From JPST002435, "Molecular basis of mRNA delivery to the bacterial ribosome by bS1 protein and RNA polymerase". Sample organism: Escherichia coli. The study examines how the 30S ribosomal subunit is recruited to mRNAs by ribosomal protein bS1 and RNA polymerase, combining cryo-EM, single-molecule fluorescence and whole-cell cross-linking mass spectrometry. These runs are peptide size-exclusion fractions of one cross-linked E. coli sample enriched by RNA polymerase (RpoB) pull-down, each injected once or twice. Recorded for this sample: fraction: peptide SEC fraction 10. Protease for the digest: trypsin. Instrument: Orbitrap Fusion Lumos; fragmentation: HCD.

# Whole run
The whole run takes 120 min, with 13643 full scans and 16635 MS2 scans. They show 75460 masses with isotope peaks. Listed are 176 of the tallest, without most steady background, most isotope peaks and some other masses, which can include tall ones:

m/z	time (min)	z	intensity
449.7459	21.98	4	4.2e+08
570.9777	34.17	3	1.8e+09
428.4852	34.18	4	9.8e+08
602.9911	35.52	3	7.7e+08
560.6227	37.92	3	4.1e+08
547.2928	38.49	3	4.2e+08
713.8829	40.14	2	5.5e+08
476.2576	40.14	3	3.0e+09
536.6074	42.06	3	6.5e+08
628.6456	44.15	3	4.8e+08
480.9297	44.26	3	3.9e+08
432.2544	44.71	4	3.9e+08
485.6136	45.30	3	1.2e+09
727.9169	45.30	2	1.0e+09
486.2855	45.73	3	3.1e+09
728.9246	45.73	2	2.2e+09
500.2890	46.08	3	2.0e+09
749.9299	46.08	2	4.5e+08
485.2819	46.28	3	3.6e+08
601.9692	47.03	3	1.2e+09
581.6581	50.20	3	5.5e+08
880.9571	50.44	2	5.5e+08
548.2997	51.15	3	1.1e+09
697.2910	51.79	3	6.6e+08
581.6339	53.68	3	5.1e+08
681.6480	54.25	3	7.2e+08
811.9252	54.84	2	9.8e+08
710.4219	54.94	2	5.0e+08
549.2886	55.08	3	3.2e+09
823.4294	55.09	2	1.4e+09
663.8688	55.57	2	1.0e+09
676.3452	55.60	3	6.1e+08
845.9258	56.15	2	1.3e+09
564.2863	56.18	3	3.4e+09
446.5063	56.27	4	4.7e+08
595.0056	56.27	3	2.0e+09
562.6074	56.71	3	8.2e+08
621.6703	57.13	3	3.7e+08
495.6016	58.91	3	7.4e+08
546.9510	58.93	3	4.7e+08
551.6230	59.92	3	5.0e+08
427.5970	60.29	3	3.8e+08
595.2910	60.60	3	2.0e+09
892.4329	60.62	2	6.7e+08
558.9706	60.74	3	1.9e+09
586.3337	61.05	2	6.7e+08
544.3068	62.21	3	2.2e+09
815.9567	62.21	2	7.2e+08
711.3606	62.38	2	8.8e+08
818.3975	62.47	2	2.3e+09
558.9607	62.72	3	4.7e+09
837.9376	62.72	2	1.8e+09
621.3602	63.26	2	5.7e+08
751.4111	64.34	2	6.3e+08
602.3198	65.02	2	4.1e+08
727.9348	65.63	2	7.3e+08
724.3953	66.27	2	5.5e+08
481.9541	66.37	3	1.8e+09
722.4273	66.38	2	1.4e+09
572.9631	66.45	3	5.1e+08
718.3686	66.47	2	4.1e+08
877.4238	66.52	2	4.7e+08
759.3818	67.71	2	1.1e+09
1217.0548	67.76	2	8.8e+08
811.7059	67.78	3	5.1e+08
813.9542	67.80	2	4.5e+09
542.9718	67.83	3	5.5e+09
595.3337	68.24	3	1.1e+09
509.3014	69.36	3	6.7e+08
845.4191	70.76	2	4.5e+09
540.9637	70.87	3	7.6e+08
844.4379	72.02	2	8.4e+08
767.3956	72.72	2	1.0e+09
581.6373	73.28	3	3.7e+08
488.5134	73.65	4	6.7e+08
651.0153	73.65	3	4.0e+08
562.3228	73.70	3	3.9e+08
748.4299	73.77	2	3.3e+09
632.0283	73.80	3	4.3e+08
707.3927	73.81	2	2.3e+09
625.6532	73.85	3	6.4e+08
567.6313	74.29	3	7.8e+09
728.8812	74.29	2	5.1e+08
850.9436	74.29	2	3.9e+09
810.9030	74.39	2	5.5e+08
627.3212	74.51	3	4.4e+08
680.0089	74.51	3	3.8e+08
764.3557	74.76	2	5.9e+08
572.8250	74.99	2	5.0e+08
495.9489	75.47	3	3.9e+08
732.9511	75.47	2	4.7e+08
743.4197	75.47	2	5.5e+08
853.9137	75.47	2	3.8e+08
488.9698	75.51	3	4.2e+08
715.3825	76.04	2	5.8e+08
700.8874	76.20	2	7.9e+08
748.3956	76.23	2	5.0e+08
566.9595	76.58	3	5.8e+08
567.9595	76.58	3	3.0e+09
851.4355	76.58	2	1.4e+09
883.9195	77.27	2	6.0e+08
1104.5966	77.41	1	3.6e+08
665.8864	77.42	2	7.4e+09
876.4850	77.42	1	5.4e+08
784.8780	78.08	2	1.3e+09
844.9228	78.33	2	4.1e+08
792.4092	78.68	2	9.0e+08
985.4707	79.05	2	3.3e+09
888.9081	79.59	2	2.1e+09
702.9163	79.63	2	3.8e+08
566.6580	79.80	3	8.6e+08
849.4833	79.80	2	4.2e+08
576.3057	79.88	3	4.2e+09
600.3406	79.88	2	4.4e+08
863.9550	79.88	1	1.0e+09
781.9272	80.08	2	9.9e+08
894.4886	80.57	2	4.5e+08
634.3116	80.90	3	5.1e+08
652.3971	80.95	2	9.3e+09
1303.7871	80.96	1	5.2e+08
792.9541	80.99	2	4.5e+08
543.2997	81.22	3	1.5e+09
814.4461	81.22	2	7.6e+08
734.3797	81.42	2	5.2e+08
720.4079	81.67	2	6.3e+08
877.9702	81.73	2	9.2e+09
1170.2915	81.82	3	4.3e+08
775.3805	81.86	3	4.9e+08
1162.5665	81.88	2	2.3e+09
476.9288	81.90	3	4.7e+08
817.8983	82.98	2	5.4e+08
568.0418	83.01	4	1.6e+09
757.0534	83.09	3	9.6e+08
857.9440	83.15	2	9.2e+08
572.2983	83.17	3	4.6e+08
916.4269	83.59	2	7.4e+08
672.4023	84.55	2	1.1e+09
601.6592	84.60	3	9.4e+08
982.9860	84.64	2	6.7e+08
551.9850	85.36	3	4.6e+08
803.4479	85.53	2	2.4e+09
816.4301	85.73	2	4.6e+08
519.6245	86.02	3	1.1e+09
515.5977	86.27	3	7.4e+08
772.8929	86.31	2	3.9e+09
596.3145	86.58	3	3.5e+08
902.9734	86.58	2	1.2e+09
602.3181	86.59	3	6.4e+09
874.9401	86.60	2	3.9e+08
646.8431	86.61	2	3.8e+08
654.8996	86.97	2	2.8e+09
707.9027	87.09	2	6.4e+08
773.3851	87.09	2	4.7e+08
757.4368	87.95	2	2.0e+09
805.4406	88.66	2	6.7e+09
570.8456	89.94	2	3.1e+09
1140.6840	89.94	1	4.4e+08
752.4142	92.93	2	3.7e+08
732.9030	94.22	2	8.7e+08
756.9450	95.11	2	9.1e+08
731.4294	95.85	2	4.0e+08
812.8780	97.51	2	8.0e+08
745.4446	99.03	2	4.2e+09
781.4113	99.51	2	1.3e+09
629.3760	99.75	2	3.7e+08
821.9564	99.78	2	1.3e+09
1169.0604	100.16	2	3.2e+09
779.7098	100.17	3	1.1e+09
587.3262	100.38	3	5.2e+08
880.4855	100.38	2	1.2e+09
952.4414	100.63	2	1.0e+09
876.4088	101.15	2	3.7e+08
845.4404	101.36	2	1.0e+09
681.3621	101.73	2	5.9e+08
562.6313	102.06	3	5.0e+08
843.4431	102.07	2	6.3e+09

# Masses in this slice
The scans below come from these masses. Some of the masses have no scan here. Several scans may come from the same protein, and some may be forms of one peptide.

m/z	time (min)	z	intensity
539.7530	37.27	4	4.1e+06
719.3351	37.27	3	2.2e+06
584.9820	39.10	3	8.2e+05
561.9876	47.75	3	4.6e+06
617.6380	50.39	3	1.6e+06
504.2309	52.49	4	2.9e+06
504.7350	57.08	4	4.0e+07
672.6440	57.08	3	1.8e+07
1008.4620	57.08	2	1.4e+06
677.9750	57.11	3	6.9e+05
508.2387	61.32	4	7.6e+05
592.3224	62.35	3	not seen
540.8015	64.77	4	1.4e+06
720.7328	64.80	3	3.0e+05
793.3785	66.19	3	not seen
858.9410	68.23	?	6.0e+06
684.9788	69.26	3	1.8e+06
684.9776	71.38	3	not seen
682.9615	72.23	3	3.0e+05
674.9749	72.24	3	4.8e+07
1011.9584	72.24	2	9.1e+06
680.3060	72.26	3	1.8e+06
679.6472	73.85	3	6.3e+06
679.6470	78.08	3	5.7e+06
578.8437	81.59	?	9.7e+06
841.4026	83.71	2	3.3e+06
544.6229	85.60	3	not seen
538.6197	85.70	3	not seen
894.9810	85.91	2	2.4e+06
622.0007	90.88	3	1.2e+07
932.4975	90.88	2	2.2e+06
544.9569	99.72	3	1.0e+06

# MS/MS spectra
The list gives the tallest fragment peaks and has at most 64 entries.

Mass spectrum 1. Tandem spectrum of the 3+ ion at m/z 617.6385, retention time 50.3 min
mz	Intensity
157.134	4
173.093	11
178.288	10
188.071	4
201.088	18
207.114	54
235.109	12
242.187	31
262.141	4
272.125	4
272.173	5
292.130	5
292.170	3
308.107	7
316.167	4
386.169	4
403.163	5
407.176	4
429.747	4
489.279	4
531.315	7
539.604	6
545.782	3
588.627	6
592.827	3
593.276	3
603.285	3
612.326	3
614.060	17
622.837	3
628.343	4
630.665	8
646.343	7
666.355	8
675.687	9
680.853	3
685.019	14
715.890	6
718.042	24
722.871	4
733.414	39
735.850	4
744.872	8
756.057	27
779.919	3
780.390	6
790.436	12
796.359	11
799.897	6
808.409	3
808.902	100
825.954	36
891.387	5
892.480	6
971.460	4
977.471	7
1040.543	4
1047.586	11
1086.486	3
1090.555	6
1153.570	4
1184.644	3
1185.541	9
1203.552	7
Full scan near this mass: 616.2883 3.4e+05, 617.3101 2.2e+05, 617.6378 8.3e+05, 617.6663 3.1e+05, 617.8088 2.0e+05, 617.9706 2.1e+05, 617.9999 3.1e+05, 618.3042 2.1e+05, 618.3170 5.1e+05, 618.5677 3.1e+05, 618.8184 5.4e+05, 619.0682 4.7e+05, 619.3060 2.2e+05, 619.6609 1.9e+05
ID: SFGAEDSHKFVN(+0.98)GVLDK
Chance of being right: 99%
From: Transcription antitermination protein NusB (nusB, P0A782)
Explained peaks: a2 at 207.114 | b2 at 235.109 | y2 at 262.141 | internal VN(+0.98)G at 272.125 | b3 at 292.130 | y5 at 531.315 | y15^3 at 539.604 | y16^3 at 588.627 | b11^2 at 603.285 | y11^2 at 622.837 | y6 at 646.343 | y13^2 at 744.872 | y14^2 at 780.390 | y15-H2O^2 at 799.897 | y15^2 at 808.902 | y8 at 892.480

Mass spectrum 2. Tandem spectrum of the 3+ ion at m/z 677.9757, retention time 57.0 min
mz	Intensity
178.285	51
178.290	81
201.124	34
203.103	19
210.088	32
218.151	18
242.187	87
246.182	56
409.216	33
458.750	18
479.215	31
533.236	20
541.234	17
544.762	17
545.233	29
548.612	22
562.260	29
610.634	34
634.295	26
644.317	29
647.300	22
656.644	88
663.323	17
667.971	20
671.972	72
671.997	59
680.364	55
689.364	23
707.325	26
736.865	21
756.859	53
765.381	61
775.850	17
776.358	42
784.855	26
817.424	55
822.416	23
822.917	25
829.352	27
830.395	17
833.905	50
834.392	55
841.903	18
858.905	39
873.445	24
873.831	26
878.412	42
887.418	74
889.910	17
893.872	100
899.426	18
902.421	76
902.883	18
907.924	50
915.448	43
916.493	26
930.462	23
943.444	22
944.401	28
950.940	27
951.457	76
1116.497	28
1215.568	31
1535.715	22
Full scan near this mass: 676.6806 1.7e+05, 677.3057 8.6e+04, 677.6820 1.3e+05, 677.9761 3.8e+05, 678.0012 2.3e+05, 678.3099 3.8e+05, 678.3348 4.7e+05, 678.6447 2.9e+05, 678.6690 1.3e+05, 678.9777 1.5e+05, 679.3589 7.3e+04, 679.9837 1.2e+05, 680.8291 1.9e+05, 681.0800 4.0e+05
ID: MSM(+15.99)GHEVVGHWFNEEVK
Chance of being right: 55%
Next best: M(+15.99)SMGHEVVGHWFNEEVK 40%
From: UPF0231 protein YacL (yacL, P0A8E6)
Explained peaks for the leading candidate: y2 at 246.182 | b10^2 at 541.234 | y8^2 at 544.762 | y16^3 at 634.295 | p-CH4SO^3 at 656.644 | p-H2O^3 at 671.972 | y12^2 at 736.865 | y6 at 765.381 | b14^2 at 829.352 | y14^2 at 833.905 | b15^2 at 893.872 | b9 at 944.401 | y16^2 at 950.940 | y7 at 951.457
Likely also present: TTGEHEVSFQVHSEVFAK (3+, m/z 678.00): b2 at 203.103 | y2 at 218.151 | y6 at 680.364 | y7 at 817.424 | y8 at 916.493 | b10 at 1116.497 | b11 at 1215.568

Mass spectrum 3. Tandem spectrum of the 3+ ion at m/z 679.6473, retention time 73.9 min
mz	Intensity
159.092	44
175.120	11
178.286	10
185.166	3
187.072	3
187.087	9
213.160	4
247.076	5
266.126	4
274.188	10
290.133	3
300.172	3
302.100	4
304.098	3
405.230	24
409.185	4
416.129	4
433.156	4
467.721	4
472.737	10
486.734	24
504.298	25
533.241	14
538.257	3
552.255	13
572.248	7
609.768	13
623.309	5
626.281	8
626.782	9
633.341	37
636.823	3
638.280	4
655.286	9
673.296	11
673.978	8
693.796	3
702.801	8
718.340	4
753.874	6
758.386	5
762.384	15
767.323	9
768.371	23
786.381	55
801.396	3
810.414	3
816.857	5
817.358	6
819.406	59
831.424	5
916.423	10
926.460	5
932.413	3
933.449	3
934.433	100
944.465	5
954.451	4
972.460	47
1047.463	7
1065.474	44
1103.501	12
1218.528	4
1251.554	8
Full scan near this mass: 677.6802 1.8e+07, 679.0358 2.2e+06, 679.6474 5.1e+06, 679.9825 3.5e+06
ID: AGHE(+14.02)YTLWMDGEEVMVR
Chance of being right: 90%
From: UPF0231 protein YacL (yacL, P0A8E6)
Explained peaks: W immonium at 159.092 | y1 at 175.120 | internal GE at 187.072 | internal MD at 247.076 | b3 at 266.126 | y2 at 274.188 | internal LW at 300.172 | internal DGE at 302.100 | internal MDG at 304.098 | y3 at 405.230 | b4 at 409.185 | internal WMD at 433.156 | y8^2 at 467.721 | b8^2 at 486.734 | y4 at 504.298 | y9^2 at 533.241 | b9^2 at 552.255 | b5 at 572.248 | b10^2 at 609.768 | y10^2 at 626.281 | y10^2 isotope at 626.782 | y5 at 633.341 | b11^2 at 638.280 | b6-H2O at 655.286 | b6 at 673.296 | p-NH3^3 at 673.978 | b12-H2O^2 at 693.796 | b12^2 at 702.801 | a7 at 758.386 | y6 at 762.384 | b13^2 at 767.323 | b7-H2O at 768.371 | b7 at 786.381 | y7-H2O at 801.396 | b14^2 at 816.857 | b14^2 isotope at 817.358 | y7 at 819.406 | y8-H2O at 916.423 | y8 at 934.433 | a8 at 944.465 | b8-H2O at 954.451 | b8 at 972.460 | y9-H2O at 1047.463 | y9 at 1065.474 | b9 at 1103.501 | b10 at 1218.528 | y10 at 1251.554

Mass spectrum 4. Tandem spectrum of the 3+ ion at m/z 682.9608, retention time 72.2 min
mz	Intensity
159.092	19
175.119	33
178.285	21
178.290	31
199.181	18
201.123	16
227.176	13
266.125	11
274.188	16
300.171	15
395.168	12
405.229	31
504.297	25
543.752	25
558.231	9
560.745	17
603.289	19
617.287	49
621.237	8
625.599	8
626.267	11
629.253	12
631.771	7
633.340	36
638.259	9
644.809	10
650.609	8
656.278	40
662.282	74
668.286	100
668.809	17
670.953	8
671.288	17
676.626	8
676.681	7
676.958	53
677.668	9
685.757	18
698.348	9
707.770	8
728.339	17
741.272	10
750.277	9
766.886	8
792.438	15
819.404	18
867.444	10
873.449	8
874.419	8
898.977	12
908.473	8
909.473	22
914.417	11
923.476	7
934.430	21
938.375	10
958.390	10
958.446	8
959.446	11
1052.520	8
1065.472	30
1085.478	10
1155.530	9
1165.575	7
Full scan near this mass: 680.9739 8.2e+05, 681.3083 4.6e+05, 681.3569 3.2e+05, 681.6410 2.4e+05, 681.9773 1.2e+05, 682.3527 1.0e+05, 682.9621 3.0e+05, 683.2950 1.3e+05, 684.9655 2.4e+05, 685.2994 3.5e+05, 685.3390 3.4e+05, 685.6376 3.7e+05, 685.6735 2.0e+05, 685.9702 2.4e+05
Compared with scan 3, this peptide measures about 9.94 Da heavier. The peaks in common include that scan's b3, y1, y2, y3, y4, y5 and y7. Shifted by that mass, divided by the ion's charge: that scan's b12^2 to 707.770.
ID: AGHEYTLWMDGEEVMVR and an aluminium ion in place of three protons (+23.958 Da), position not fixed by the fragments
Chance of being right: 90%
From: UPF0231 protein YacL (yacL, P0A8E6)
Explained peaks: W immonium at 159.092 | y1 at 175.119 | b3 at 266.125 | y2 at 274.188 | b4 at 395.168 | y3 at 405.229 | y4 at 504.297 | b5 at 558.231 | y10-H2O^2 at 629.253 | y5 at 633.340 | y10^2 at 638.259 | p-H2O^3 at 676.958 | b12^2 at 707.770 | y7 at 819.404 | y8 at 958.390 | b8 at 958.446

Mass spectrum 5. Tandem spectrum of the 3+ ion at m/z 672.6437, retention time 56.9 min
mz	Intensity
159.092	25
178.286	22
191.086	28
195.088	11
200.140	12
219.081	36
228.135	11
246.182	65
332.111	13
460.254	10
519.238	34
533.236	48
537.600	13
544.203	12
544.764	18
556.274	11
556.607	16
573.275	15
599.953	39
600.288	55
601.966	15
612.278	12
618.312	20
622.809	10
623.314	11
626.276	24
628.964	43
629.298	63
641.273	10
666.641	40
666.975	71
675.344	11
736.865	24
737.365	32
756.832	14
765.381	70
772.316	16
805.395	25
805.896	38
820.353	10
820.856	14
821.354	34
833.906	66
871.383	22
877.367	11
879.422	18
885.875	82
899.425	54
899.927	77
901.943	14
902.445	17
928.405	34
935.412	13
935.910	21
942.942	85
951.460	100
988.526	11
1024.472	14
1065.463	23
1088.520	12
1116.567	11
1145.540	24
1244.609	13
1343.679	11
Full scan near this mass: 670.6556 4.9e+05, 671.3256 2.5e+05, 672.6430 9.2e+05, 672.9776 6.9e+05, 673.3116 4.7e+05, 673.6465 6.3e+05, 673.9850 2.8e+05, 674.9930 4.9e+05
ID: MSMGHEVVGHWFNEEVK
Chance of being right: 99%
From: UPF0231 protein YacL (yacL, P0A8E6)
Explained peaks: W immonium at 159.092 | a2 at 191.086 | internal GH at 195.088 | b2 at 219.081 | y2 at 246.182 | b3-H2O at 332.111 | b10^2 at 533.236 | b5 at 544.203 | y8^2 at 544.764 | y14^3 at 556.274 | y14^3 isotope at 556.607 | y9^2 at 573.275 | y15^3 at 599.953 | y15^3 isotope at 600.288 | y5 at 618.312 | y10^2 at 622.809 | y10^2 isotope at 623.314 | b11^2 at 626.276 | y16^3 at 628.964 | y16^3 isotope at 629.298 | p-H2O^3 at 666.641 | p-NH3^3 at 666.975 | y12^2 at 736.865 | y12^2 isotope at 737.365 | b13^2 at 756.832 | y6 at 765.381 | b7 at 772.316 | y13^2 at 805.395 | y13^2 isotope at 805.896 | b14^2 at 821.354 | y14^2 at 833.906 | b8 at 871.383 | b15-NH3^2 at 877.367 | b15^2 at 885.875 | y15^2 at 899.425 | y15^2 isotope at 899.927 | b9 at 928.405 | b16^2 at 935.412 | b16^2 isotope at 935.910 | y16^2 at 942.942 | y7 at 951.460 | b10 at 1065.463 | y8 at 1088.520 | y9 at 1145.540 | y10 at 1244.609 | y11 at 1343.679

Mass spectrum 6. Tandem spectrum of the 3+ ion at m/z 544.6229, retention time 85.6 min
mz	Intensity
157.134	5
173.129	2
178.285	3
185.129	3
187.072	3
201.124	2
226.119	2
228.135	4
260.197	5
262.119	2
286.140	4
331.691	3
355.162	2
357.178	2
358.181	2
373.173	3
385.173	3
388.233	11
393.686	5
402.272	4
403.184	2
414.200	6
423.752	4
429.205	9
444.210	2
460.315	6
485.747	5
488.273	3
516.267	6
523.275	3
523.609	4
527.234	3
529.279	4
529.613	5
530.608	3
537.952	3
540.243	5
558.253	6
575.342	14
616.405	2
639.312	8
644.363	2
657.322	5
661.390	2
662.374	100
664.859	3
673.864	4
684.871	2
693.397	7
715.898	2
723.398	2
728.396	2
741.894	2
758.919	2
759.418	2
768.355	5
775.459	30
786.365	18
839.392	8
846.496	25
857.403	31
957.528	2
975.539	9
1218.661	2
ID: ADVQGSVEAISDSLLK
Chance of being right: 99%
From: Translation initiation factor IF-2 (infB, P0A706)
Explained peaks: internal AI-CO at 157.134 | internal IS-CO at 173.129 | internal AI at 185.129 | b2 at 187.072 | internal IS at 201.124 | internal VQ at 228.135 | y2 at 260.197 | b3 at 286.140 | y6^2 at 331.691 | internal GSVE at 373.173 | y7^2 at 388.233 | internal ISDS at 403.184 | b4 at 414.200 | y8^2 at 423.752 | y4 at 460.315 | y9^2 at 488.273 | b6-H2O at 540.243 | b6 at 558.253 | y5 at 575.342 | b7-H2O at 639.312 | y6-H2O at 644.363 | b7 at 657.322 | y6 at 662.374 | y13-H2O^2 at 664.859 | y13^2 at 673.864 | y14^2 at 723.398 | b8-H2O at 768.355 | y7 at 775.459 | b8 at 786.365 | b9-H2O at 839.392 | y8 at 846.496 | b9 at 857.403 | y9-H2O at 957.528 | y9 at 975.539 | y12 at 1218.661

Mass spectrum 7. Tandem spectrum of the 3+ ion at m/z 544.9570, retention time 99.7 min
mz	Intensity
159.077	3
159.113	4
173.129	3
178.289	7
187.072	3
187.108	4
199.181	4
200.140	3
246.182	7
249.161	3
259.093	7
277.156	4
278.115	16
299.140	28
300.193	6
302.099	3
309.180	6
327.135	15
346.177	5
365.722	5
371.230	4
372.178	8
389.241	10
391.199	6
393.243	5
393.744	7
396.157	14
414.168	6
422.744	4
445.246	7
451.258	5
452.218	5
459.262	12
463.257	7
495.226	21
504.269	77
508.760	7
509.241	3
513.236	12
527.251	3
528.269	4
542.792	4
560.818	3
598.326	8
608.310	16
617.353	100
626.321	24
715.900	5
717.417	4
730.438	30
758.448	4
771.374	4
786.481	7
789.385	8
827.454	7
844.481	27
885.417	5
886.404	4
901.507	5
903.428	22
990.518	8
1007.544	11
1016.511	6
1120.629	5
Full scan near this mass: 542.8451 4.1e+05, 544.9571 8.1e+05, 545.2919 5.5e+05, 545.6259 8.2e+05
ID: YYSVIYNLIDE(+14.02)VK
Chance of being right: 90%
From: Translation initiation factor IF-2 (infB, P0A706)
Explained peaks: internal SV-CO at 159.113 | internal SV at 187.108 | y2 at 246.182 | internal IY-CO at 249.161 | internal DE(+14.02) at 259.093 | internal IY at 277.156 | internal YN at 278.115 | a2 at 299.140 | internal SVI at 300.193 | y5^2 at 309.180 | b2 at 327.135 | y6^2 at 365.722 | y3-H2O at 371.230 | internal IDE(+14.02) at 372.178 | y3 at 389.241 | internal IYN at 391.199 | b3-H2O at 396.157 | b3 at 414.168 | y7^2 at 422.744 | internal YSVI at 463.257 | b4-H2O at 495.226 | y4 at 504.269 | b4 at 513.236 | y9^2 at 560.818 | a5 at 598.326 | b5-H2O at 608.310 | y5 at 617.353 | b5 at 626.321 | y6 at 730.438 | b6-H2O at 771.374 | b6 at 789.385 | y7-NH3 at 827.454 | y7 at 844.481 | b7-H2O at 885.417 | b7-NH3 at 886.404 | b7 at 903.428 | y8-NH3 at 990.518 | y8 at 1007.544 | b8 at 1016.511 | y9 at 1120.629

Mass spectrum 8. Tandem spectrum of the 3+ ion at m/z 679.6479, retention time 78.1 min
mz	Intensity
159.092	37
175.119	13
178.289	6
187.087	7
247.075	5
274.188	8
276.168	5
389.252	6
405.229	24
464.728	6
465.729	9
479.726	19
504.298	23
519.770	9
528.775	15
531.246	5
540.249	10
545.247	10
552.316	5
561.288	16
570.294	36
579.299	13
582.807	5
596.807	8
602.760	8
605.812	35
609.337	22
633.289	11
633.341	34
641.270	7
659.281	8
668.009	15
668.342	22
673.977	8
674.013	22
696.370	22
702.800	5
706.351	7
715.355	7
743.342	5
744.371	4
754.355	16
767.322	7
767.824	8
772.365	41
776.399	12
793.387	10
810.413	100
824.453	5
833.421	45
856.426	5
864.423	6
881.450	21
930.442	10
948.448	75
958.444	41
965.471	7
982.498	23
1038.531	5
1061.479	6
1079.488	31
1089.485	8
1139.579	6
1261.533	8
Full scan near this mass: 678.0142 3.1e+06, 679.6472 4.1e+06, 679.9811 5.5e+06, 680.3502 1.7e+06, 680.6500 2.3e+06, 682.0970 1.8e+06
Same precursor as scan 3, but 4 min later. A modification may sit on another residue here, which would move the fragments between the two sites. Shared peaks include that scan's b12^2, b13^2, y1, y2, y3, y4 and y5.
ID: AGHEYTLWMDGE(+14.02)EVMVR
Chance of being right: 90%
From: UPF0231 protein YacL (yacL, P0A8E6)
Explained peaks: W immonium at 159.092 | y1 at 175.119 | internal MD at 247.075 | y2 at 274.188 | y3 at 405.229 | b8^2 at 479.726 | y4 at 504.298 | y9-H2O^2 at 531.246 | y9^2 at 540.249 | b9^2 at 545.247 | b10^2 at 602.760 | y10^2 at 633.289 | y5 at 633.341 | b6-H2O at 641.270 | b6 at 659.281 | p-NH3^3 at 673.977 | b12^2 at 702.800 | a7 at 744.371 | b7-H2O at 754.355 | b13^2 at 767.322 | b13^2 isotope at 767.824 | b7 at 772.365 | y6 at 776.399 | y7 at 833.421 | y8-H2O at 930.442 | y8 at 948.448 | b8 at 958.444 | y9-H2O at 1061.479 | y9 at 1079.488 | b9 at 1089.485 | b11 at 1261.533

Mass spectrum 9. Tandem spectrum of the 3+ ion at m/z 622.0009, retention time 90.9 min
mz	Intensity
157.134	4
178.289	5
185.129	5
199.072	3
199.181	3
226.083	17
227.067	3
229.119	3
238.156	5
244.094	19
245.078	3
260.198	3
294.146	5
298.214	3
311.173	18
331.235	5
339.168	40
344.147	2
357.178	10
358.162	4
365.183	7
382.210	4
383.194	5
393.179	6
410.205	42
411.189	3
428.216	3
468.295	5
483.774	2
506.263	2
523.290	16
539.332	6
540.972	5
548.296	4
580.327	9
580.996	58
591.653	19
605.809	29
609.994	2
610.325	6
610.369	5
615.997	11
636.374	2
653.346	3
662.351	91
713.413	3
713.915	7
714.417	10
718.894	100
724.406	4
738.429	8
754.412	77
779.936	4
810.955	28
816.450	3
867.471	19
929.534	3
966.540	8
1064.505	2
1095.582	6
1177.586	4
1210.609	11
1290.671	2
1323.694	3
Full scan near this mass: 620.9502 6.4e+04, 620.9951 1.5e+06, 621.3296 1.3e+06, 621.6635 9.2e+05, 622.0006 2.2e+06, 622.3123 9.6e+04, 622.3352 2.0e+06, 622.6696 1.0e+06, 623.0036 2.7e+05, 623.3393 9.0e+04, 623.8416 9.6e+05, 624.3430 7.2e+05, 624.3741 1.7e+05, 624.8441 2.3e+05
ID: ENLALLDEVEQAAHALK
Chance of being right: 99%
From: UPF0231 protein YacL (yacL, P0A8E6)
Explained peaks: internal LA-CO at 157.134 | internal LA at 185.129 | b2-H2O at 226.083 | b2-NH3 at 227.067 | internal LD at 229.119 | b2 at 244.094 | internal DE at 245.078 | y2 at 260.198 | internal LAL at 298.214 | y3 at 331.235 | b3-H2O at 339.168 | internal DEV at 344.147 | b3 at 357.178 | internal LDE at 358.162 | b4-H2O at 410.205 | b4-NH3 at 411.189 | b4 at 428.216 | y4 at 468.295 | y9^2 at 483.774 | b5-H2O at 523.290 | y5 at 539.332 | y15^3 at 540.972 | y10^2 at 548.296 | y11^2 at 605.809 | y6 at 610.369 | p-H2O^3 at 615.997 | b6-H2O at 636.374 | y12-H2O^2 at 653.346 | y12^2 at 662.351 | y13^2 at 718.894 | y7 at 738.429 | y14^2 at 754.412 | y15^2 at 810.955 | y8 at 867.471 | y9 at 966.540 | y10 at 1095.582 | y11 at 1210.609 | y12 at 1323.694

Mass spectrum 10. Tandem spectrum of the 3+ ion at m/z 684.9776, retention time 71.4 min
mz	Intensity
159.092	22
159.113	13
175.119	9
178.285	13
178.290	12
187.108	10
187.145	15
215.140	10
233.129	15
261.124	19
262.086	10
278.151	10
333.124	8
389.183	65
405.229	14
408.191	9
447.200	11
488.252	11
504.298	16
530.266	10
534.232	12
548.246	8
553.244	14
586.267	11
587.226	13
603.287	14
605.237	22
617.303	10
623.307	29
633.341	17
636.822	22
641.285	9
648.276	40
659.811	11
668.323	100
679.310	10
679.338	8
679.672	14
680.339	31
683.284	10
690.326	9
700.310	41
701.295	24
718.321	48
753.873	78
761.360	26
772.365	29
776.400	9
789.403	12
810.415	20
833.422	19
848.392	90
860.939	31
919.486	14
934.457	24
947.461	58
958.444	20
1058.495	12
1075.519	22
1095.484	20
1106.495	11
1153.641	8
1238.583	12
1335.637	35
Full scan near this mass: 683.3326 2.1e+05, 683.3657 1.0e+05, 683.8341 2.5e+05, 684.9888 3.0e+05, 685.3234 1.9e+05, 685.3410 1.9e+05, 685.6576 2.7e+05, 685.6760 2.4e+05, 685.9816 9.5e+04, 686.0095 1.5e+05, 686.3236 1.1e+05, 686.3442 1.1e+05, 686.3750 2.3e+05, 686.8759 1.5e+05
Compared with scan 8, this peptide measures about 15.99 Da heavier. The peaks in common include that scan's b7, b8, y1, y3, y4, y5, y6 and y7. Moved by the same mass, divided by the ion's charge: scan 8's b9^2 to 553.244, y9 to 1095.484, y9^2 to 548.246, y10^2 to 641.285.
ID: AGHEYTLWM(+15.99)DGE(+14.02)EVMVR
Chance of being right: 90%
From: UPF0231 protein YacL (yacL, P0A8E6)
Explained peaks: W immonium at 159.092 | y1 at 175.119 | y3 at 405.229 | y4 at 504.298 | y9^2 at 548.246 | b9^2 at 553.244 | y5 at 633.341 | y10^2 at 641.285 | b7 at 772.365 | y6 at 776.400 | y7 at 833.422 | b8 at 958.444 | y9 at 1095.484

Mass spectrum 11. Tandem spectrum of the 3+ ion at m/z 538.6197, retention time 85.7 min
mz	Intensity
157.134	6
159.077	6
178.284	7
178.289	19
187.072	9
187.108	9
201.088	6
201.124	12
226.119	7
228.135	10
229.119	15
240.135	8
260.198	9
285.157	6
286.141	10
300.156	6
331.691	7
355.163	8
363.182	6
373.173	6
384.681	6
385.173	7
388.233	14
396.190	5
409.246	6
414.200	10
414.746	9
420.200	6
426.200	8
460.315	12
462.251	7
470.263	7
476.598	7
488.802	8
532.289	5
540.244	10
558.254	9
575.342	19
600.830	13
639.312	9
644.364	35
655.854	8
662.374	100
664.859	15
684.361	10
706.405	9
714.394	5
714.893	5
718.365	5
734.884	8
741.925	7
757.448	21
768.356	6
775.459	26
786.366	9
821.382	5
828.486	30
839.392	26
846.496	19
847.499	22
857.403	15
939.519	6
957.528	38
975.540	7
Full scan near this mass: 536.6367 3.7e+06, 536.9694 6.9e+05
Compared with scan 6, this peptide measures about 18.01 Da lighter. Recurring here: scan 6's y2, y4, y5, y6, y6^2, y7, y7^2 and y8. Moved by the same mass, divided by the ion's charge: scan 6's b8 to 768.356, b9 to 839.392, y9 to 957.528, y13^2 to 664.859, y14^2 to 714.394.
ID: ADVQGSVE(-18.01)AISDSLLK
Chance of being right: 85%
From: Translation initiation factor IF-2 (infB, P0A706)
Explained peaks: a2 at 159.077 | b2 at 187.072 | internal SV at 187.108 | internal IS at 201.124 | internal VQ at 228.135 | y2 at 260.198 | internal VQG at 285.157 | b3 at 286.141 | y6^2 at 331.691 | internal GSVE(-18.01) at 355.163 | y7^2 at 388.233 | b4-H2O at 396.190 | b4 at 414.200 | y8-H2O^2 at 414.746 | y4 at 460.315 | y9-H2O^2 at 470.263 | y14^3 at 476.598 | b6-H2O at 540.244 | b6 at 558.254 | y5 at 575.342 | y12^2 at 600.830 | b7-H2O at 639.312 | y6-H2O at 644.364 | y13-H2O^2 at 655.854 | y6 at 662.374 | y13^2 at 664.859 | y14^2 at 714.394 | y14^2 isotope at 714.893 | y7-H2O at 757.448 | b8 at 768.356 | y7 at 775.459 | b9-H2O at 821.382 | y8-H2O at 828.486 | b9 at 839.392 | y8 at 846.496 | y9-H2O at 939.519 | y9 at 957.528

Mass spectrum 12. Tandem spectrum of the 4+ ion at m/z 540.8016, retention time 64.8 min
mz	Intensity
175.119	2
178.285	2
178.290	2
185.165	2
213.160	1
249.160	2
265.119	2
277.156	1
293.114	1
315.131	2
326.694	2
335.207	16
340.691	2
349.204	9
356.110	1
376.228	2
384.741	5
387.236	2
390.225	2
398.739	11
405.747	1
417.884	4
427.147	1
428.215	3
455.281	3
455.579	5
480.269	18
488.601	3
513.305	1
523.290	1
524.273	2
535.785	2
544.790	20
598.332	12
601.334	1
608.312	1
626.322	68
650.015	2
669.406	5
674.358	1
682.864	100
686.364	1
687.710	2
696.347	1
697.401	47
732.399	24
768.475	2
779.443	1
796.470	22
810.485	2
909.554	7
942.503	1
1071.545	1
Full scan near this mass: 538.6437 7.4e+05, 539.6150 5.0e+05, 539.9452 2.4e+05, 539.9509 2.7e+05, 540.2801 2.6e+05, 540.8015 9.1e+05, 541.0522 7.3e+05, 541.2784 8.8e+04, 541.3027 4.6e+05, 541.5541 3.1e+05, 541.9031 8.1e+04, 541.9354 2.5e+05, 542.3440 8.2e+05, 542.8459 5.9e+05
ID: VLRDNVVIYEGELESLRR
Chance of being right: 99%
From: Translation initiation factor IF-2 (infB, P0A706)
Explained peaks: y1 at 175.119 | a2 at 185.165 | b2 at 213.160 | internal IY-CO at 249.160 | internal YE-CO at 265.119 | internal IY at 277.156 | internal YE at 293.114 | b6-NH3^2 at 340.691 | b6^2 at 349.204 | y6^2 at 387.236 | b7-NH3^2 at 390.225 | b7^2 at 398.739 | y10^3 at 417.884 | internal DNVV at 428.215 | b8^2 at 455.281 | y11^3 at 455.579 | y8^2 at 480.269 | y12^3 at 488.601 | y9-H2O^2 at 535.785 | y9^2 at 544.790 | b5 at 598.332 | b10^2 at 601.334 | y10^2 at 626.322 | y16^3 at 650.015 | a6 at 669.406 | y11^2 at 682.864 | y17^3 at 687.710 | b6 at 697.401 | y12^2 at 732.399 | a7 at 768.475 | b7-NH3 at 779.443 | b7 at 796.470 | b8 at 909.554 | y8-NH3 at 942.503 | y9-NH3 at 1071.545

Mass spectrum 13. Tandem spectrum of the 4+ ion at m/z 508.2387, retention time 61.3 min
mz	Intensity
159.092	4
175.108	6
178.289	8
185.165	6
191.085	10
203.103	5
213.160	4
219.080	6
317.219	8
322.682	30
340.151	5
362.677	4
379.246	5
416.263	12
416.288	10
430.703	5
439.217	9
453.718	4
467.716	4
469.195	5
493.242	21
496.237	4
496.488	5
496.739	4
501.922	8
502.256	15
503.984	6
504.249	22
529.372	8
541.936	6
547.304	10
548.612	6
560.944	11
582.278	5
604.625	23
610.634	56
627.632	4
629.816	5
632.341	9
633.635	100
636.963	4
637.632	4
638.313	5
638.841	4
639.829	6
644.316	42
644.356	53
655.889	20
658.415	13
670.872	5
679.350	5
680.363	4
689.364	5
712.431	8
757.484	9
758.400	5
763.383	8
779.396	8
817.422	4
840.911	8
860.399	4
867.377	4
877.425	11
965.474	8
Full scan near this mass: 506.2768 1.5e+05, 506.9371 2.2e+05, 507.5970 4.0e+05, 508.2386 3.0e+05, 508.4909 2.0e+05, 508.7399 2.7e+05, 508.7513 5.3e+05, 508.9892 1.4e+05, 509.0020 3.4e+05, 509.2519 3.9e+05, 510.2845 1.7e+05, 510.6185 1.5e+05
ID: MSMGHEVVGHWFNE(+14.02)EVK
Chance of being right: 45%
Next best: MSMGHEVVGHWFNEE(+14.02)VK 45%
From: UPF0231 protein YacL (yacL, P0A8E6)
Explained peaks for the leading candidate: W immonium at 159.092 | a2 at 191.085 | b2 at 219.080 | y15^4 at 453.718 | p-NH3^4 at 503.984 | y13^3 at 541.936 | y14^3 at 560.944 | y15^3 at 604.625 | y10^2 at 629.816 | y16^3 at 633.635 | y11^2 at 679.350 | y6 at 779.396 | y14^2 at 840.911 | y7 at 965.474

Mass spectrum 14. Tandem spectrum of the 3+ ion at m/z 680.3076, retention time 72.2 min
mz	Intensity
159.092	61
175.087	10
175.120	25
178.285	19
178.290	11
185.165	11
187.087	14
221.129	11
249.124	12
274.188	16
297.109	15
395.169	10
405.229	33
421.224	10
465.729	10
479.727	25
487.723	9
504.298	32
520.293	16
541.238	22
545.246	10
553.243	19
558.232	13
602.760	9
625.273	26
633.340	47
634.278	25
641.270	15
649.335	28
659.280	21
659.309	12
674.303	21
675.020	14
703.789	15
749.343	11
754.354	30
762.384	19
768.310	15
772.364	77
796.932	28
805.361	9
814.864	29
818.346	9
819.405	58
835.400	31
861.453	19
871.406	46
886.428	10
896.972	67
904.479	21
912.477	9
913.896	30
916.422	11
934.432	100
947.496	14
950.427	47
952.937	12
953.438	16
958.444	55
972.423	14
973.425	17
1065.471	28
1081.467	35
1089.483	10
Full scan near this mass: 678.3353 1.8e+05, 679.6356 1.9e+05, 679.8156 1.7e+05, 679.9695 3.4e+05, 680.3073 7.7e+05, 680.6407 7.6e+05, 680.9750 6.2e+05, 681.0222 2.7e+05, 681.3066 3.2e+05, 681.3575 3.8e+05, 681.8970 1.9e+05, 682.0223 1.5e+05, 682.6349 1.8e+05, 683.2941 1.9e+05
Against scan 10, the neutral mass is about 14.01 Da lighter. Shared peaks include that scan's b7, b8, b9^2, y1, y3, y4 and y5. Shifted by that mass, divided by the ion's charge: scan 10's y6 to 762.384, y7 to 819.405, y9 to 1081.467, y9^2 to 541.238, y10^2 to 634.278.
ID: AGHEYTLWM(+15.99)DGEEVMVR
Chance of being right: 99%
From: UPF0231 protein YacL (yacL, P0A8E6)
Explained peaks: W immonium at 159.092 | y1 at 175.120 | y2 at 274.188 | b4 at 395.169 | y3 at 405.229 | b8^2 at 479.727 | y4 at 504.298 | y9^2 at 541.238 | b9^2 at 553.243 | b5 at 558.232 | y10-H2O^2 at 625.273 | y5 at 633.340 | y10^2 at 634.278 | b6-H2O at 641.270 | b6 at 659.280 | p-H2O^3 at 674.303 | b12^2 at 703.789 | b7-H2O at 754.354 | y6 at 762.384 | b13^2 at 768.310 | b7 at 772.364 | y7 at 819.405 | y8-H2O at 916.422 | y8 at 934.432 | b8 at 958.444 | y9 at 1081.467

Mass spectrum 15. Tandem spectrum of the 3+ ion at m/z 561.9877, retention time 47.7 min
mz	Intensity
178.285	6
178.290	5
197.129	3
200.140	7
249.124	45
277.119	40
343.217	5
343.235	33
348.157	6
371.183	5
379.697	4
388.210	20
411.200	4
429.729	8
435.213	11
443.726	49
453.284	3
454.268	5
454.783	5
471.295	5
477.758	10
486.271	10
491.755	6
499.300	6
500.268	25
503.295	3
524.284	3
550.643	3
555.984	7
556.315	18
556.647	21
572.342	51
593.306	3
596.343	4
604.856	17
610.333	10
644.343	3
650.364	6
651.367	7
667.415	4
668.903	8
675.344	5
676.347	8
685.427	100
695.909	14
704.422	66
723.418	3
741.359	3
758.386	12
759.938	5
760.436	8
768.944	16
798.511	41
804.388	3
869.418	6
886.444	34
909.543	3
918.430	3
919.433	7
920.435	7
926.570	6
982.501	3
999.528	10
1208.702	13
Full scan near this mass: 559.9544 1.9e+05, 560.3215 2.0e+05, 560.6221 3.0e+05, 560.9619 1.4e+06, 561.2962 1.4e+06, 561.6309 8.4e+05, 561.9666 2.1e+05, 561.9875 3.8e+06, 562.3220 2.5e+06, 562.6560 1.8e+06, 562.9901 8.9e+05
ID: FEAKPANQLLTQPVK
Chance of being right: 99%
From: Mannose-6-phosphate isomerase (manA, P00946)
Explained peaks: internal PV at 197.129 | internal AK at 200.140 | a2 at 249.124 | b2 at 277.119 | y6^2 at 343.217 | y3 at 343.235 | b3 at 348.157 | b7-NH3^2 at 371.183 | b7^2 at 379.697 | internal PANQ at 411.200 | b8-NH3^2 at 435.213 | b8^2 at 443.726 | y4-H2O at 453.284 | y4-NH3 at 454.268 | y8-H2O^2 at 454.783 | y4 at 471.295 | b9-NH3^2 at 491.755 | b9^2 at 500.268 | internal PANQL at 524.284 | p-H2O^3 at 555.984 | p-NH3^3 at 556.315 | p-NH3^3 isotope at 556.647 | y5 at 572.342 | y11-NH3^2 at 596.343 | y11^2 at 604.856 | b6 at 644.343 | y6-H2O at 667.415 | y12^2 at 668.903 | y6 at 685.427 | y13-NH3^2 at 695.909 | y13^2 at 704.422 | b7-NH3 at 741.359 | b7 at 758.386 | y14-H2O^2 at 759.938 | y14-NH3^2 at 760.436 | y14^2 at 768.944 | y7 at 798.511 | b8-NH3 at 869.418 | b8 at 886.444 | y8-NH3 at 909.543 | y8 at 926.570 | b9-NH3 at 982.501 | b9 at 999.528 | y11 at 1208.702
Likely also present: HLNATIINEGDINTR (3+, m/z 560.96): y4 at 503.295 | b6 at 650.364 | y6 at 675.344 | y7 at 804.388 | y8 at 918.430

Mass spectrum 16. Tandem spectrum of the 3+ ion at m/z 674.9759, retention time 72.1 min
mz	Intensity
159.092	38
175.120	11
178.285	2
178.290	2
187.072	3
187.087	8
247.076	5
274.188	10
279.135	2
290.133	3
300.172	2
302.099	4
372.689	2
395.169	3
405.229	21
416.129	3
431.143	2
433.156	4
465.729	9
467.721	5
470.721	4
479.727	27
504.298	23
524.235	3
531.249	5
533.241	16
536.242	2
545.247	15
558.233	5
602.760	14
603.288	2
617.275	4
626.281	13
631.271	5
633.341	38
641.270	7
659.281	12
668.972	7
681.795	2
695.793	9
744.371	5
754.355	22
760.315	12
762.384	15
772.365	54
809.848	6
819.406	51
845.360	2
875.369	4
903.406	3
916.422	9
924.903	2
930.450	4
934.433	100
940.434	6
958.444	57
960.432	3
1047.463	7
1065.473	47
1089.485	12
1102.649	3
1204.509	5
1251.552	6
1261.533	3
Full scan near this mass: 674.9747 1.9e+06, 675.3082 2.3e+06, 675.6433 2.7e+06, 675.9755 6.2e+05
Against scan 3, this peptide measures about 14.01 Da lighter. The peaks in common include scan 3's y6, y7, y8, y8^2, y9, y9^2, y10 and y10^2. Shifted by that mass: that scan's b4 to 395.169, b5 to 558.233, b6 to 659.281, b7 to 772.365, b8 to 958.444.
ID: AGHEYTLWMDGEEVMVR
Chance of being right: 99%
From: UPF0231 protein YacL (yacL, P0A8E6)
Explained peaks: W immonium at 159.092 | y1 at 175.120 | internal GE at 187.072 | internal MD at 247.076 | y2 at 274.188 | internal LW at 300.172 | internal DGE at 302.099 | y6-H2O^2 at 372.689 | b4 at 395.169 | y3 at 405.229 | internal DGEE at 431.143 | internal WMD at 433.156 | y8^2 at 467.721 | b8-H2O^2 at 470.721 | b8^2 at 479.727 | y4 at 504.298 | y9-H2O^2 at 524.235 | y9^2 at 533.241 | b9-H2O^2 at 536.242 | b9^2 at 545.247 | b5 at 558.233 | b10^2 at 602.760 | y10-H2O^2 at 617.275 | y10^2 at 626.281 | b11^2 at 631.271 | y5 at 633.341 | b6-H2O at 641.270 | b6 at 659.281 | p-H2O^3 at 668.972 | b12^2 at 695.793 | y6-H2O at 744.371 | b7-H2O at 754.355 | b13^2 at 760.315 | y6 at 762.384 | b7 at 772.365 | b14^2 at 809.848 | y7 at 819.406 | b15^2 at 875.369 | y8-H2O at 916.422 | b16^2 at 924.903 | a8 at 930.450 | y8 at 934.433 | b8-H2O at 940.434 | b8 at 958.444 | y9-H2O at 1047.463 | y9 at 1065.473 | b9 at 1089.485 | b10 at 1204.509 | y10 at 1251.552 | b11 at 1261.533

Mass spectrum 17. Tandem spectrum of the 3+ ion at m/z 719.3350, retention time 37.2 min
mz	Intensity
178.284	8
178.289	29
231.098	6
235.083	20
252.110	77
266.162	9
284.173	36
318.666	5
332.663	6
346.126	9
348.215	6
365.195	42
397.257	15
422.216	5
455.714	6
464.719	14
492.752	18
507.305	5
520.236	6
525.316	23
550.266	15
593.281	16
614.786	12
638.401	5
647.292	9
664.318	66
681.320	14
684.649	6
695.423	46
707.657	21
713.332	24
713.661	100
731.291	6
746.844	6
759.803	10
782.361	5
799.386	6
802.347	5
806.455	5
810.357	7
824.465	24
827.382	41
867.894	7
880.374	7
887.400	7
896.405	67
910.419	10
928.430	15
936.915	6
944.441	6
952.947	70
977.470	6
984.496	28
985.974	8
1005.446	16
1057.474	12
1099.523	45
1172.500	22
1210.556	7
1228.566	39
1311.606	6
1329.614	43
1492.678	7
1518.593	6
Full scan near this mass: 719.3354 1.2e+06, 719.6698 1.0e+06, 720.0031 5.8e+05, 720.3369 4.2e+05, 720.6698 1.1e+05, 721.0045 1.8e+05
ID: NHIGGNAYTEDC(+57.02)EGIQIHK
Chance of being right: 99%
From: UDP-galactopyranose mutase (glf, P37747)
Explained peaks: internal TE at 231.098 | b2-NH3 at 235.083 | b2 at 252.110 | y2-H2O at 266.162 | y2 at 284.173 | b7^2 at 332.663 | internal TED at 346.126 | y6^2 at 348.215 | b3 at 365.195 | y3 at 397.257 | b4 at 422.216 | b9-H2O^2 at 455.714 | b9^2 at 464.719 | y8^2 at 492.752 | y4-H2O at 507.305 | b10-H2O^2 at 520.236 | y4 at 525.316 | y9^2 at 550.266 | b6 at 593.281 | y10^2 at 614.786 | y5 at 638.401 | b7-NH3 at 647.292 | b7 at 664.318 | y18^3 at 681.320 | y6 at 695.423 | p-H2O^3 at 713.332 | p-NH3^3 at 713.661 | b13^2 at 731.291 | y12^2 at 746.844 | b14^2 at 759.803 | y13^2 at 782.361 | a8 at 799.386 | y7-H2O at 806.455 | b8-NH3 at 810.357 | y7 at 824.465 | b8 at 827.382 | y15^2 at 867.894 | b16^2 at 880.374 | y16-H2O^2 at 887.400 | y16^2 at 896.405 | b9-H2O at 910.419 | b9 at 928.430 | b17^2 at 936.915 | y17-NH3^2 at 944.441 | y17^2 at 952.947 | y8 at 984.496 | b18^2 at 1005.446 | b10 at 1057.474 | y9 at 1099.523 | b11 at 1172.500 | y10-H2O at 1210.556 | y10 at 1228.566 | y11-H2O at 1311.606 | y11 at 1329.614 | y12 at 1492.678 | b14 at 1518.593

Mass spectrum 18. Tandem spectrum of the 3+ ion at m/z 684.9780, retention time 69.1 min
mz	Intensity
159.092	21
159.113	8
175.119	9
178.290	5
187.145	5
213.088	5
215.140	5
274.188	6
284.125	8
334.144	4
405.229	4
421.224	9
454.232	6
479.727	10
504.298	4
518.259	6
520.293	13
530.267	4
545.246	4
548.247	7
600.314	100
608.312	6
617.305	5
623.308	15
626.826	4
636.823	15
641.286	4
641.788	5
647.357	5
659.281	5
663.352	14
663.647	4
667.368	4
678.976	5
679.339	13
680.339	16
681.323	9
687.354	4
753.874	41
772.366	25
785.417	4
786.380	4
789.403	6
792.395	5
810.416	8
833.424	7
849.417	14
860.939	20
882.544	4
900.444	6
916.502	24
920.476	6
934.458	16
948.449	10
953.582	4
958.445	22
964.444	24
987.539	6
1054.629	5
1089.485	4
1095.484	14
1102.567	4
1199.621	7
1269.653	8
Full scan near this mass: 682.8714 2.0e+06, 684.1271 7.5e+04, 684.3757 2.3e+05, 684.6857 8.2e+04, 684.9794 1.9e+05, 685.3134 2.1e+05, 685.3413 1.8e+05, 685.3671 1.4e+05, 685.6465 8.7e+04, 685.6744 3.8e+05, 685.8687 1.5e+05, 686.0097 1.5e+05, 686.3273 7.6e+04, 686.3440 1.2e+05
Same precursor as scan 10, but 2 min earlier. A modification may sit on another residue here, which would move the fragments between the two sites. The peaks in common include that scan's b7, b8, y1, y9, y9^2 and y10^2.
ID: AGHEYTLWMDGEE(+14.02)VM(+15.99)VR
Chance of being right: 90%
From: UPF0231 protein YacL (yacL, P0A8E6)
Explained peaks: W immonium at 159.092 | y1 at 175.119 | y2 at 274.188 | y3 at 421.224 | b8^2 at 479.727 | y4 at 520.293 | b9^2 at 545.246 | y9^2 at 548.247 | y10^2 at 641.286 | y10^2 isotope at 641.788 | b6 at 659.281 | y5 at 663.352 | p-CH4SO^3 at 663.647 | p-H2O^3 at 678.976 | b7 at 772.366 | y7-CH4SO at 785.417 | y6 at 792.395 | y7 at 849.417 | y8-CH4SO at 900.444 | b8 at 958.445 | y8 at 964.444 | b9 at 1089.485 | y9 at 1095.484

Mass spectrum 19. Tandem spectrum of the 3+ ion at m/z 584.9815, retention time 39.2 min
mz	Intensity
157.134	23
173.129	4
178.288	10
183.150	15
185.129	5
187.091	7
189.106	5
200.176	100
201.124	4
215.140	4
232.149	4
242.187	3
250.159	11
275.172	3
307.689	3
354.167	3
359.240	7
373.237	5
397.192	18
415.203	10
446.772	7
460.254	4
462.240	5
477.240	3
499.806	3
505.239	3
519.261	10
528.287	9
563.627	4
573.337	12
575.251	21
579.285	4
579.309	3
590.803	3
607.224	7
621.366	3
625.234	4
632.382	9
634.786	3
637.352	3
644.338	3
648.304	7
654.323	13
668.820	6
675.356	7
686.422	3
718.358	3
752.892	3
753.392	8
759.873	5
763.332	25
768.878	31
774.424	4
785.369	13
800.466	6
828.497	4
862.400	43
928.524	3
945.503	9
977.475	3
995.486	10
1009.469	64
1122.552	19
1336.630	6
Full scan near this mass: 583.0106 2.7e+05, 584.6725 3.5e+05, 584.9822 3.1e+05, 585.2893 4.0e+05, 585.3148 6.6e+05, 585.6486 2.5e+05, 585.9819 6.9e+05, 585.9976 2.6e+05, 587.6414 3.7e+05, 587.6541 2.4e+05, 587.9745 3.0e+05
ID: GVKDPQEAQNIINAQK
Chance of being right: 90%
From: UDP-galactopyranose mutase (glf, P37747)
Explained peaks: y2 at 275.172 | y4 at 460.254 | b9^2 at 477.240 | y5 at 573.337 | p-NH3^3 at 579.309 | b11^2 at 590.803 | y6 at 686.422 | y7 at 800.466 | y8 at 928.524

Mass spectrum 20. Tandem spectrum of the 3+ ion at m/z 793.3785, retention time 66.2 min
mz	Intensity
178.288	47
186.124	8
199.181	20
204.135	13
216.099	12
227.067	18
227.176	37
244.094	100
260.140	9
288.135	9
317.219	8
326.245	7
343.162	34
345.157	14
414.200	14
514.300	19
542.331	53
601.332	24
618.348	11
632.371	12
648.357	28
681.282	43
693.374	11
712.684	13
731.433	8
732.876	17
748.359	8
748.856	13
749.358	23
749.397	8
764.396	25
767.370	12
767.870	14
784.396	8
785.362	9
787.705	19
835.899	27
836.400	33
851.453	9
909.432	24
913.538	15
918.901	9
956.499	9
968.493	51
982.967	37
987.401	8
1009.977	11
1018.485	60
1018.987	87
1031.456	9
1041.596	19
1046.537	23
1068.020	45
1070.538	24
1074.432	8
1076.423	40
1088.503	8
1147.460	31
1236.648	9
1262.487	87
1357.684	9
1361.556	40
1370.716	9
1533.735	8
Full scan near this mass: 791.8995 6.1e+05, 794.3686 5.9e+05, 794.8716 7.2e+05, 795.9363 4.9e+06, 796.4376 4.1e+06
ID: DQVAFFHGC(+57.02)FVNYNHPQLGK
Chance of being right: 99%
From: Anaerobic glycerol-3-phosphate dehydrogenase subunit C (glpC, P0A997)
Explained peaks: y2-H2O at 186.124 | y2 at 204.135 | a2 at 216.099 | b2-NH3 at 227.067 | b2 at 244.094 | y3 at 317.219 | b3 at 343.162 | b4 at 414.200 | y5 at 542.331 | y13^2 at 767.370 | y13^2 isotope at 767.870 | p-NH3^3 at 787.705 | y14^2 at 835.899 | y14^2 isotope at 836.400 | y15^2 at 909.432 | b15^2 at 918.901 | y8 at 956.499 | y16^2 at 982.967 | y17-NH3^2 at 1009.977 | y17^2 at 1018.485 | y17^2 isotope at 1018.987 | b17^2 at 1031.456 | y18^2 at 1068.020 | y9 at 1070.538 | y13 at 1533.735

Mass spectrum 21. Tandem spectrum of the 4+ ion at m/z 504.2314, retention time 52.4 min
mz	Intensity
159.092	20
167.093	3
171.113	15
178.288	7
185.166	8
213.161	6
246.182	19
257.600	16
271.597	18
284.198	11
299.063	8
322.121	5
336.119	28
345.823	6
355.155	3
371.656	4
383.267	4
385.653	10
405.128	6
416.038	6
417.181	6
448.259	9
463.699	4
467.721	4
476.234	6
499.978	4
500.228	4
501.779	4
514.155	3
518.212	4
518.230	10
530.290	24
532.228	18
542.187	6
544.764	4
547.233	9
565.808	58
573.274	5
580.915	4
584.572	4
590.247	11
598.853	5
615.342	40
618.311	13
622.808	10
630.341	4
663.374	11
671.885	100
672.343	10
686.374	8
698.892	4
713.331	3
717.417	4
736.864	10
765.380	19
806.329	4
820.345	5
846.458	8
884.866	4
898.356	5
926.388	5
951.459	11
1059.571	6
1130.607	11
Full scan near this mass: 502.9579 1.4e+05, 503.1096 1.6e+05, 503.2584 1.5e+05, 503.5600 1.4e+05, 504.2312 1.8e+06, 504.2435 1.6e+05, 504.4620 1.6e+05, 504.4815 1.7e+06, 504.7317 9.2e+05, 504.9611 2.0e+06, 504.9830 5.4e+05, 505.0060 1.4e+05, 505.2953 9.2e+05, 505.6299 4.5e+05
Compared with scan 5, this peptide measures about 2.01 Da lighter. The peaks in common include scan 5's y2, y5, y6, y7, y8^2, y9^2, y10^2 and y12^2. Moved by the same mass, divided by the ion's charge: scan 5's b5 to 542.187, b9 to 926.388, b10^2 to 532.228, b14^2 to 820.345, b15^2 to 884.866.
ID: M(+15.99)S(-18.01)MGHEVVGHWFNEEVK
Chance of being right: 60%
Next best: MS(-18.01)M(+15.99)GHEVVGHWFNEEVK 25%
From: UPF0231 protein YacL (yacL, P0A8E6)
Explained peaks for the leading candidate: W immonium at 159.092 | y2 at 246.182 | b5^2 at 271.597 | b6^2 at 336.119 | b10^3 at 355.155 | b7^2 at 385.653 | b4 at 405.128 | b11^3 at 417.181 | b9^2 at 463.699 | y7-NH3^2 at 467.721 | y7^2 at 476.234 | p-NH3^4 at 499.978 | p-NH3^4 isotope at 500.228 | b10^2 at 532.228 | b5 at 542.187 | y8^2 at 544.764 | b14^3 at 547.233 | y9^2 at 573.274 | b15^3 at 590.247 | y5 at 618.311 | y10^2 at 622.808 | y11^2 at 672.343 | y12^2 at 736.864 | y6 at 765.380 | b14^2 at 820.345 | b15^2 at 884.866 | b9 at 926.388 | y7 at 951.459

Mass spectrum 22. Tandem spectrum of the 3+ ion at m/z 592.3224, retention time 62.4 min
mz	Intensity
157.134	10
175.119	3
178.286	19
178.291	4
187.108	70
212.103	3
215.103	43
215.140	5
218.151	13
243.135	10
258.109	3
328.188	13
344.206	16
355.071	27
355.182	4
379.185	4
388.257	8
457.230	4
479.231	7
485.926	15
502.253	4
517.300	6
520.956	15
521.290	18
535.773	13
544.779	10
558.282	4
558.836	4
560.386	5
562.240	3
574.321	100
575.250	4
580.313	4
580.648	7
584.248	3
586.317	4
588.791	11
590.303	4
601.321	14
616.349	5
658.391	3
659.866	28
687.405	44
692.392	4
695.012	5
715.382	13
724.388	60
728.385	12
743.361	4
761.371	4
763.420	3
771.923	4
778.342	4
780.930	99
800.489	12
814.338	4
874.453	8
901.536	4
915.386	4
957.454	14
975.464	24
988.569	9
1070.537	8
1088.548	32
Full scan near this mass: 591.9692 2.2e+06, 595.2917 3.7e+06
ID: DVIESDKSTLLGEAVAK
Chance of being right: 99%
From: Mannose-6-phosphate isomerase (manA, P00946)
Explained peaks: a2 at 187.108 | b2 at 215.103 | internal TL at 215.140 | y2 at 218.151 | internal IE at 243.135 | internal GEA at 258.109 | b3 at 328.188 | y7^2 at 344.206 | y4 at 388.257 | b4 at 457.230 | b9-H2O^2 at 479.231 | y5 at 517.300 | y15^3 at 520.956 | y15^3 isotope at 521.290 | b10-H2O^2 at 535.773 | b10^2 at 544.779 | y11^2 at 558.836 | y6 at 574.321 | p-H2O^3 at 586.317 | b11^2 at 601.321 | y12^2 at 616.349 | y13^2 at 659.866 | y7 at 687.405 | y14-H2O^2 at 715.382 | y14^2 at 724.388 | y15-H2O^2 at 771.923 | y15^2 at 780.930 | y8 at 800.489 | y9 at 901.536 | b9-H2O at 957.454 | b9 at 975.464 | y10 at 988.569 | b10-H2O at 1070.537 | b10 at 1088.548

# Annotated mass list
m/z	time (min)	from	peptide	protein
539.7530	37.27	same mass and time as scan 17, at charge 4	NHIGGNAYTEDC(+57.02)EGIQIHK	glf
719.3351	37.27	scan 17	NHIGGNAYTEDC(+57.02)EGIQIHK	glf
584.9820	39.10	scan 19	GVKDPQEAQNIINAQK	glf
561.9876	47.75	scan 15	FEAKPANQLLTQPVK	manA
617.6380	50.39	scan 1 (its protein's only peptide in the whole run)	SFGAEDSHKFVN(+0.98)GVLDK	nusB (rests on one peptide)
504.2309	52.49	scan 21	M(+15.99)S(-18.01)MGHEVVGHWFNEEVK (site uncertain)	yacL
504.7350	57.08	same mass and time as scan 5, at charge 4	MSMGHEVVGHWFNEEVK	yacL
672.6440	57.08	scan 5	MSMGHEVVGHWFNEEVK	yacL
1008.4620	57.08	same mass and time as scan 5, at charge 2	MSMGHEVVGHWFNEEVK	yacL
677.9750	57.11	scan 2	MSM(+15.99)GHEVVGHWFNEEVK (site uncertain)	yacL
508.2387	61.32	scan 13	MSMGHEVVGHWFNE(+14.02)EVK (site uncertain)	yacL
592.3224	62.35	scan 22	DVIESDKSTLLGEAVAK	manA
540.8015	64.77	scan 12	VLRDNVVIYEGELESLRR	infB
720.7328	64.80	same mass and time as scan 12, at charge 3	VLRDNVVIYEGELESLRR	infB
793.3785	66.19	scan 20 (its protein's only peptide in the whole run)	DQVAFFHGC(+57.02)FVNYNHPQLGK	glpC (rests on one peptide)
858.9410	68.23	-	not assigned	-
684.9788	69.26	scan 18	AGHEYTLWMDGEE(+14.02)VM(+15.99)VR	yacL
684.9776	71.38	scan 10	AGHEYTLWM(+15.99)DGE(+14.02)EVMVR	yacL
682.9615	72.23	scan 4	AGHEYTLWMDGEEVMVR, carrying an aluminium ion in place of three protons (+23.958 Da) at an undetermined site	yacL
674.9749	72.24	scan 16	AGHEYTLWMDGEEVMVR	yacL
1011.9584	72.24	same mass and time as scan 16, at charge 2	AGHEYTLWMDGEEVMVR	yacL
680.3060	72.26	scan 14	AGHEYTLWM(+15.99)DGEEVMVR	yacL
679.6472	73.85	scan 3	AGHE(+14.02)YTLWMDGEEVMVR	yacL
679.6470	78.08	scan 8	AGHEYTLWMDGE(+14.02)EVMVR	yacL
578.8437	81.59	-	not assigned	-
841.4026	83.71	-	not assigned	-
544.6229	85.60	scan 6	ADVQGSVEAISDSLLK	infB
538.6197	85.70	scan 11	ADVQGSVE(-18.01)AISDSLLK	infB
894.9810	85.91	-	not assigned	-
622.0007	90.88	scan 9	ENLALLDEVEQAAHALK	yacL
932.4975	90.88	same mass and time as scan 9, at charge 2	ENLALLDEVEQAAHALK	yacL
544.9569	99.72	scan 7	YYSVIYNLIDE(+14.02)VK	infB

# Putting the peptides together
- Scans 2, 3, 4, 5, 8, 9, 10, 13, 14, 16, 18 and 21: 3 peptides of UPF0231 protein YacL (yacL, P0A8E6). These scans cover residues 17-50 and 59-75 of its 120 residues.
- Scans 6, 7, 11 and 12: 3 peptides of Translation initiation factor IF-2 (infB, P0A706). These scans cover residues 695-710, 767-779 and 830-847 of its 890 residues.
- Scans 15 and 22: 2 peptides of Mannose-6-phosphate isomerase (manA, P00946). These scans cover residues 60-76 and 293-307 of its 391 residues.
- Scans 17 and 19: 2 peptides of UDP-galactopyranose mutase (glf, P37747). These scans cover residues 34-52 and 105-120 of its 367 residues.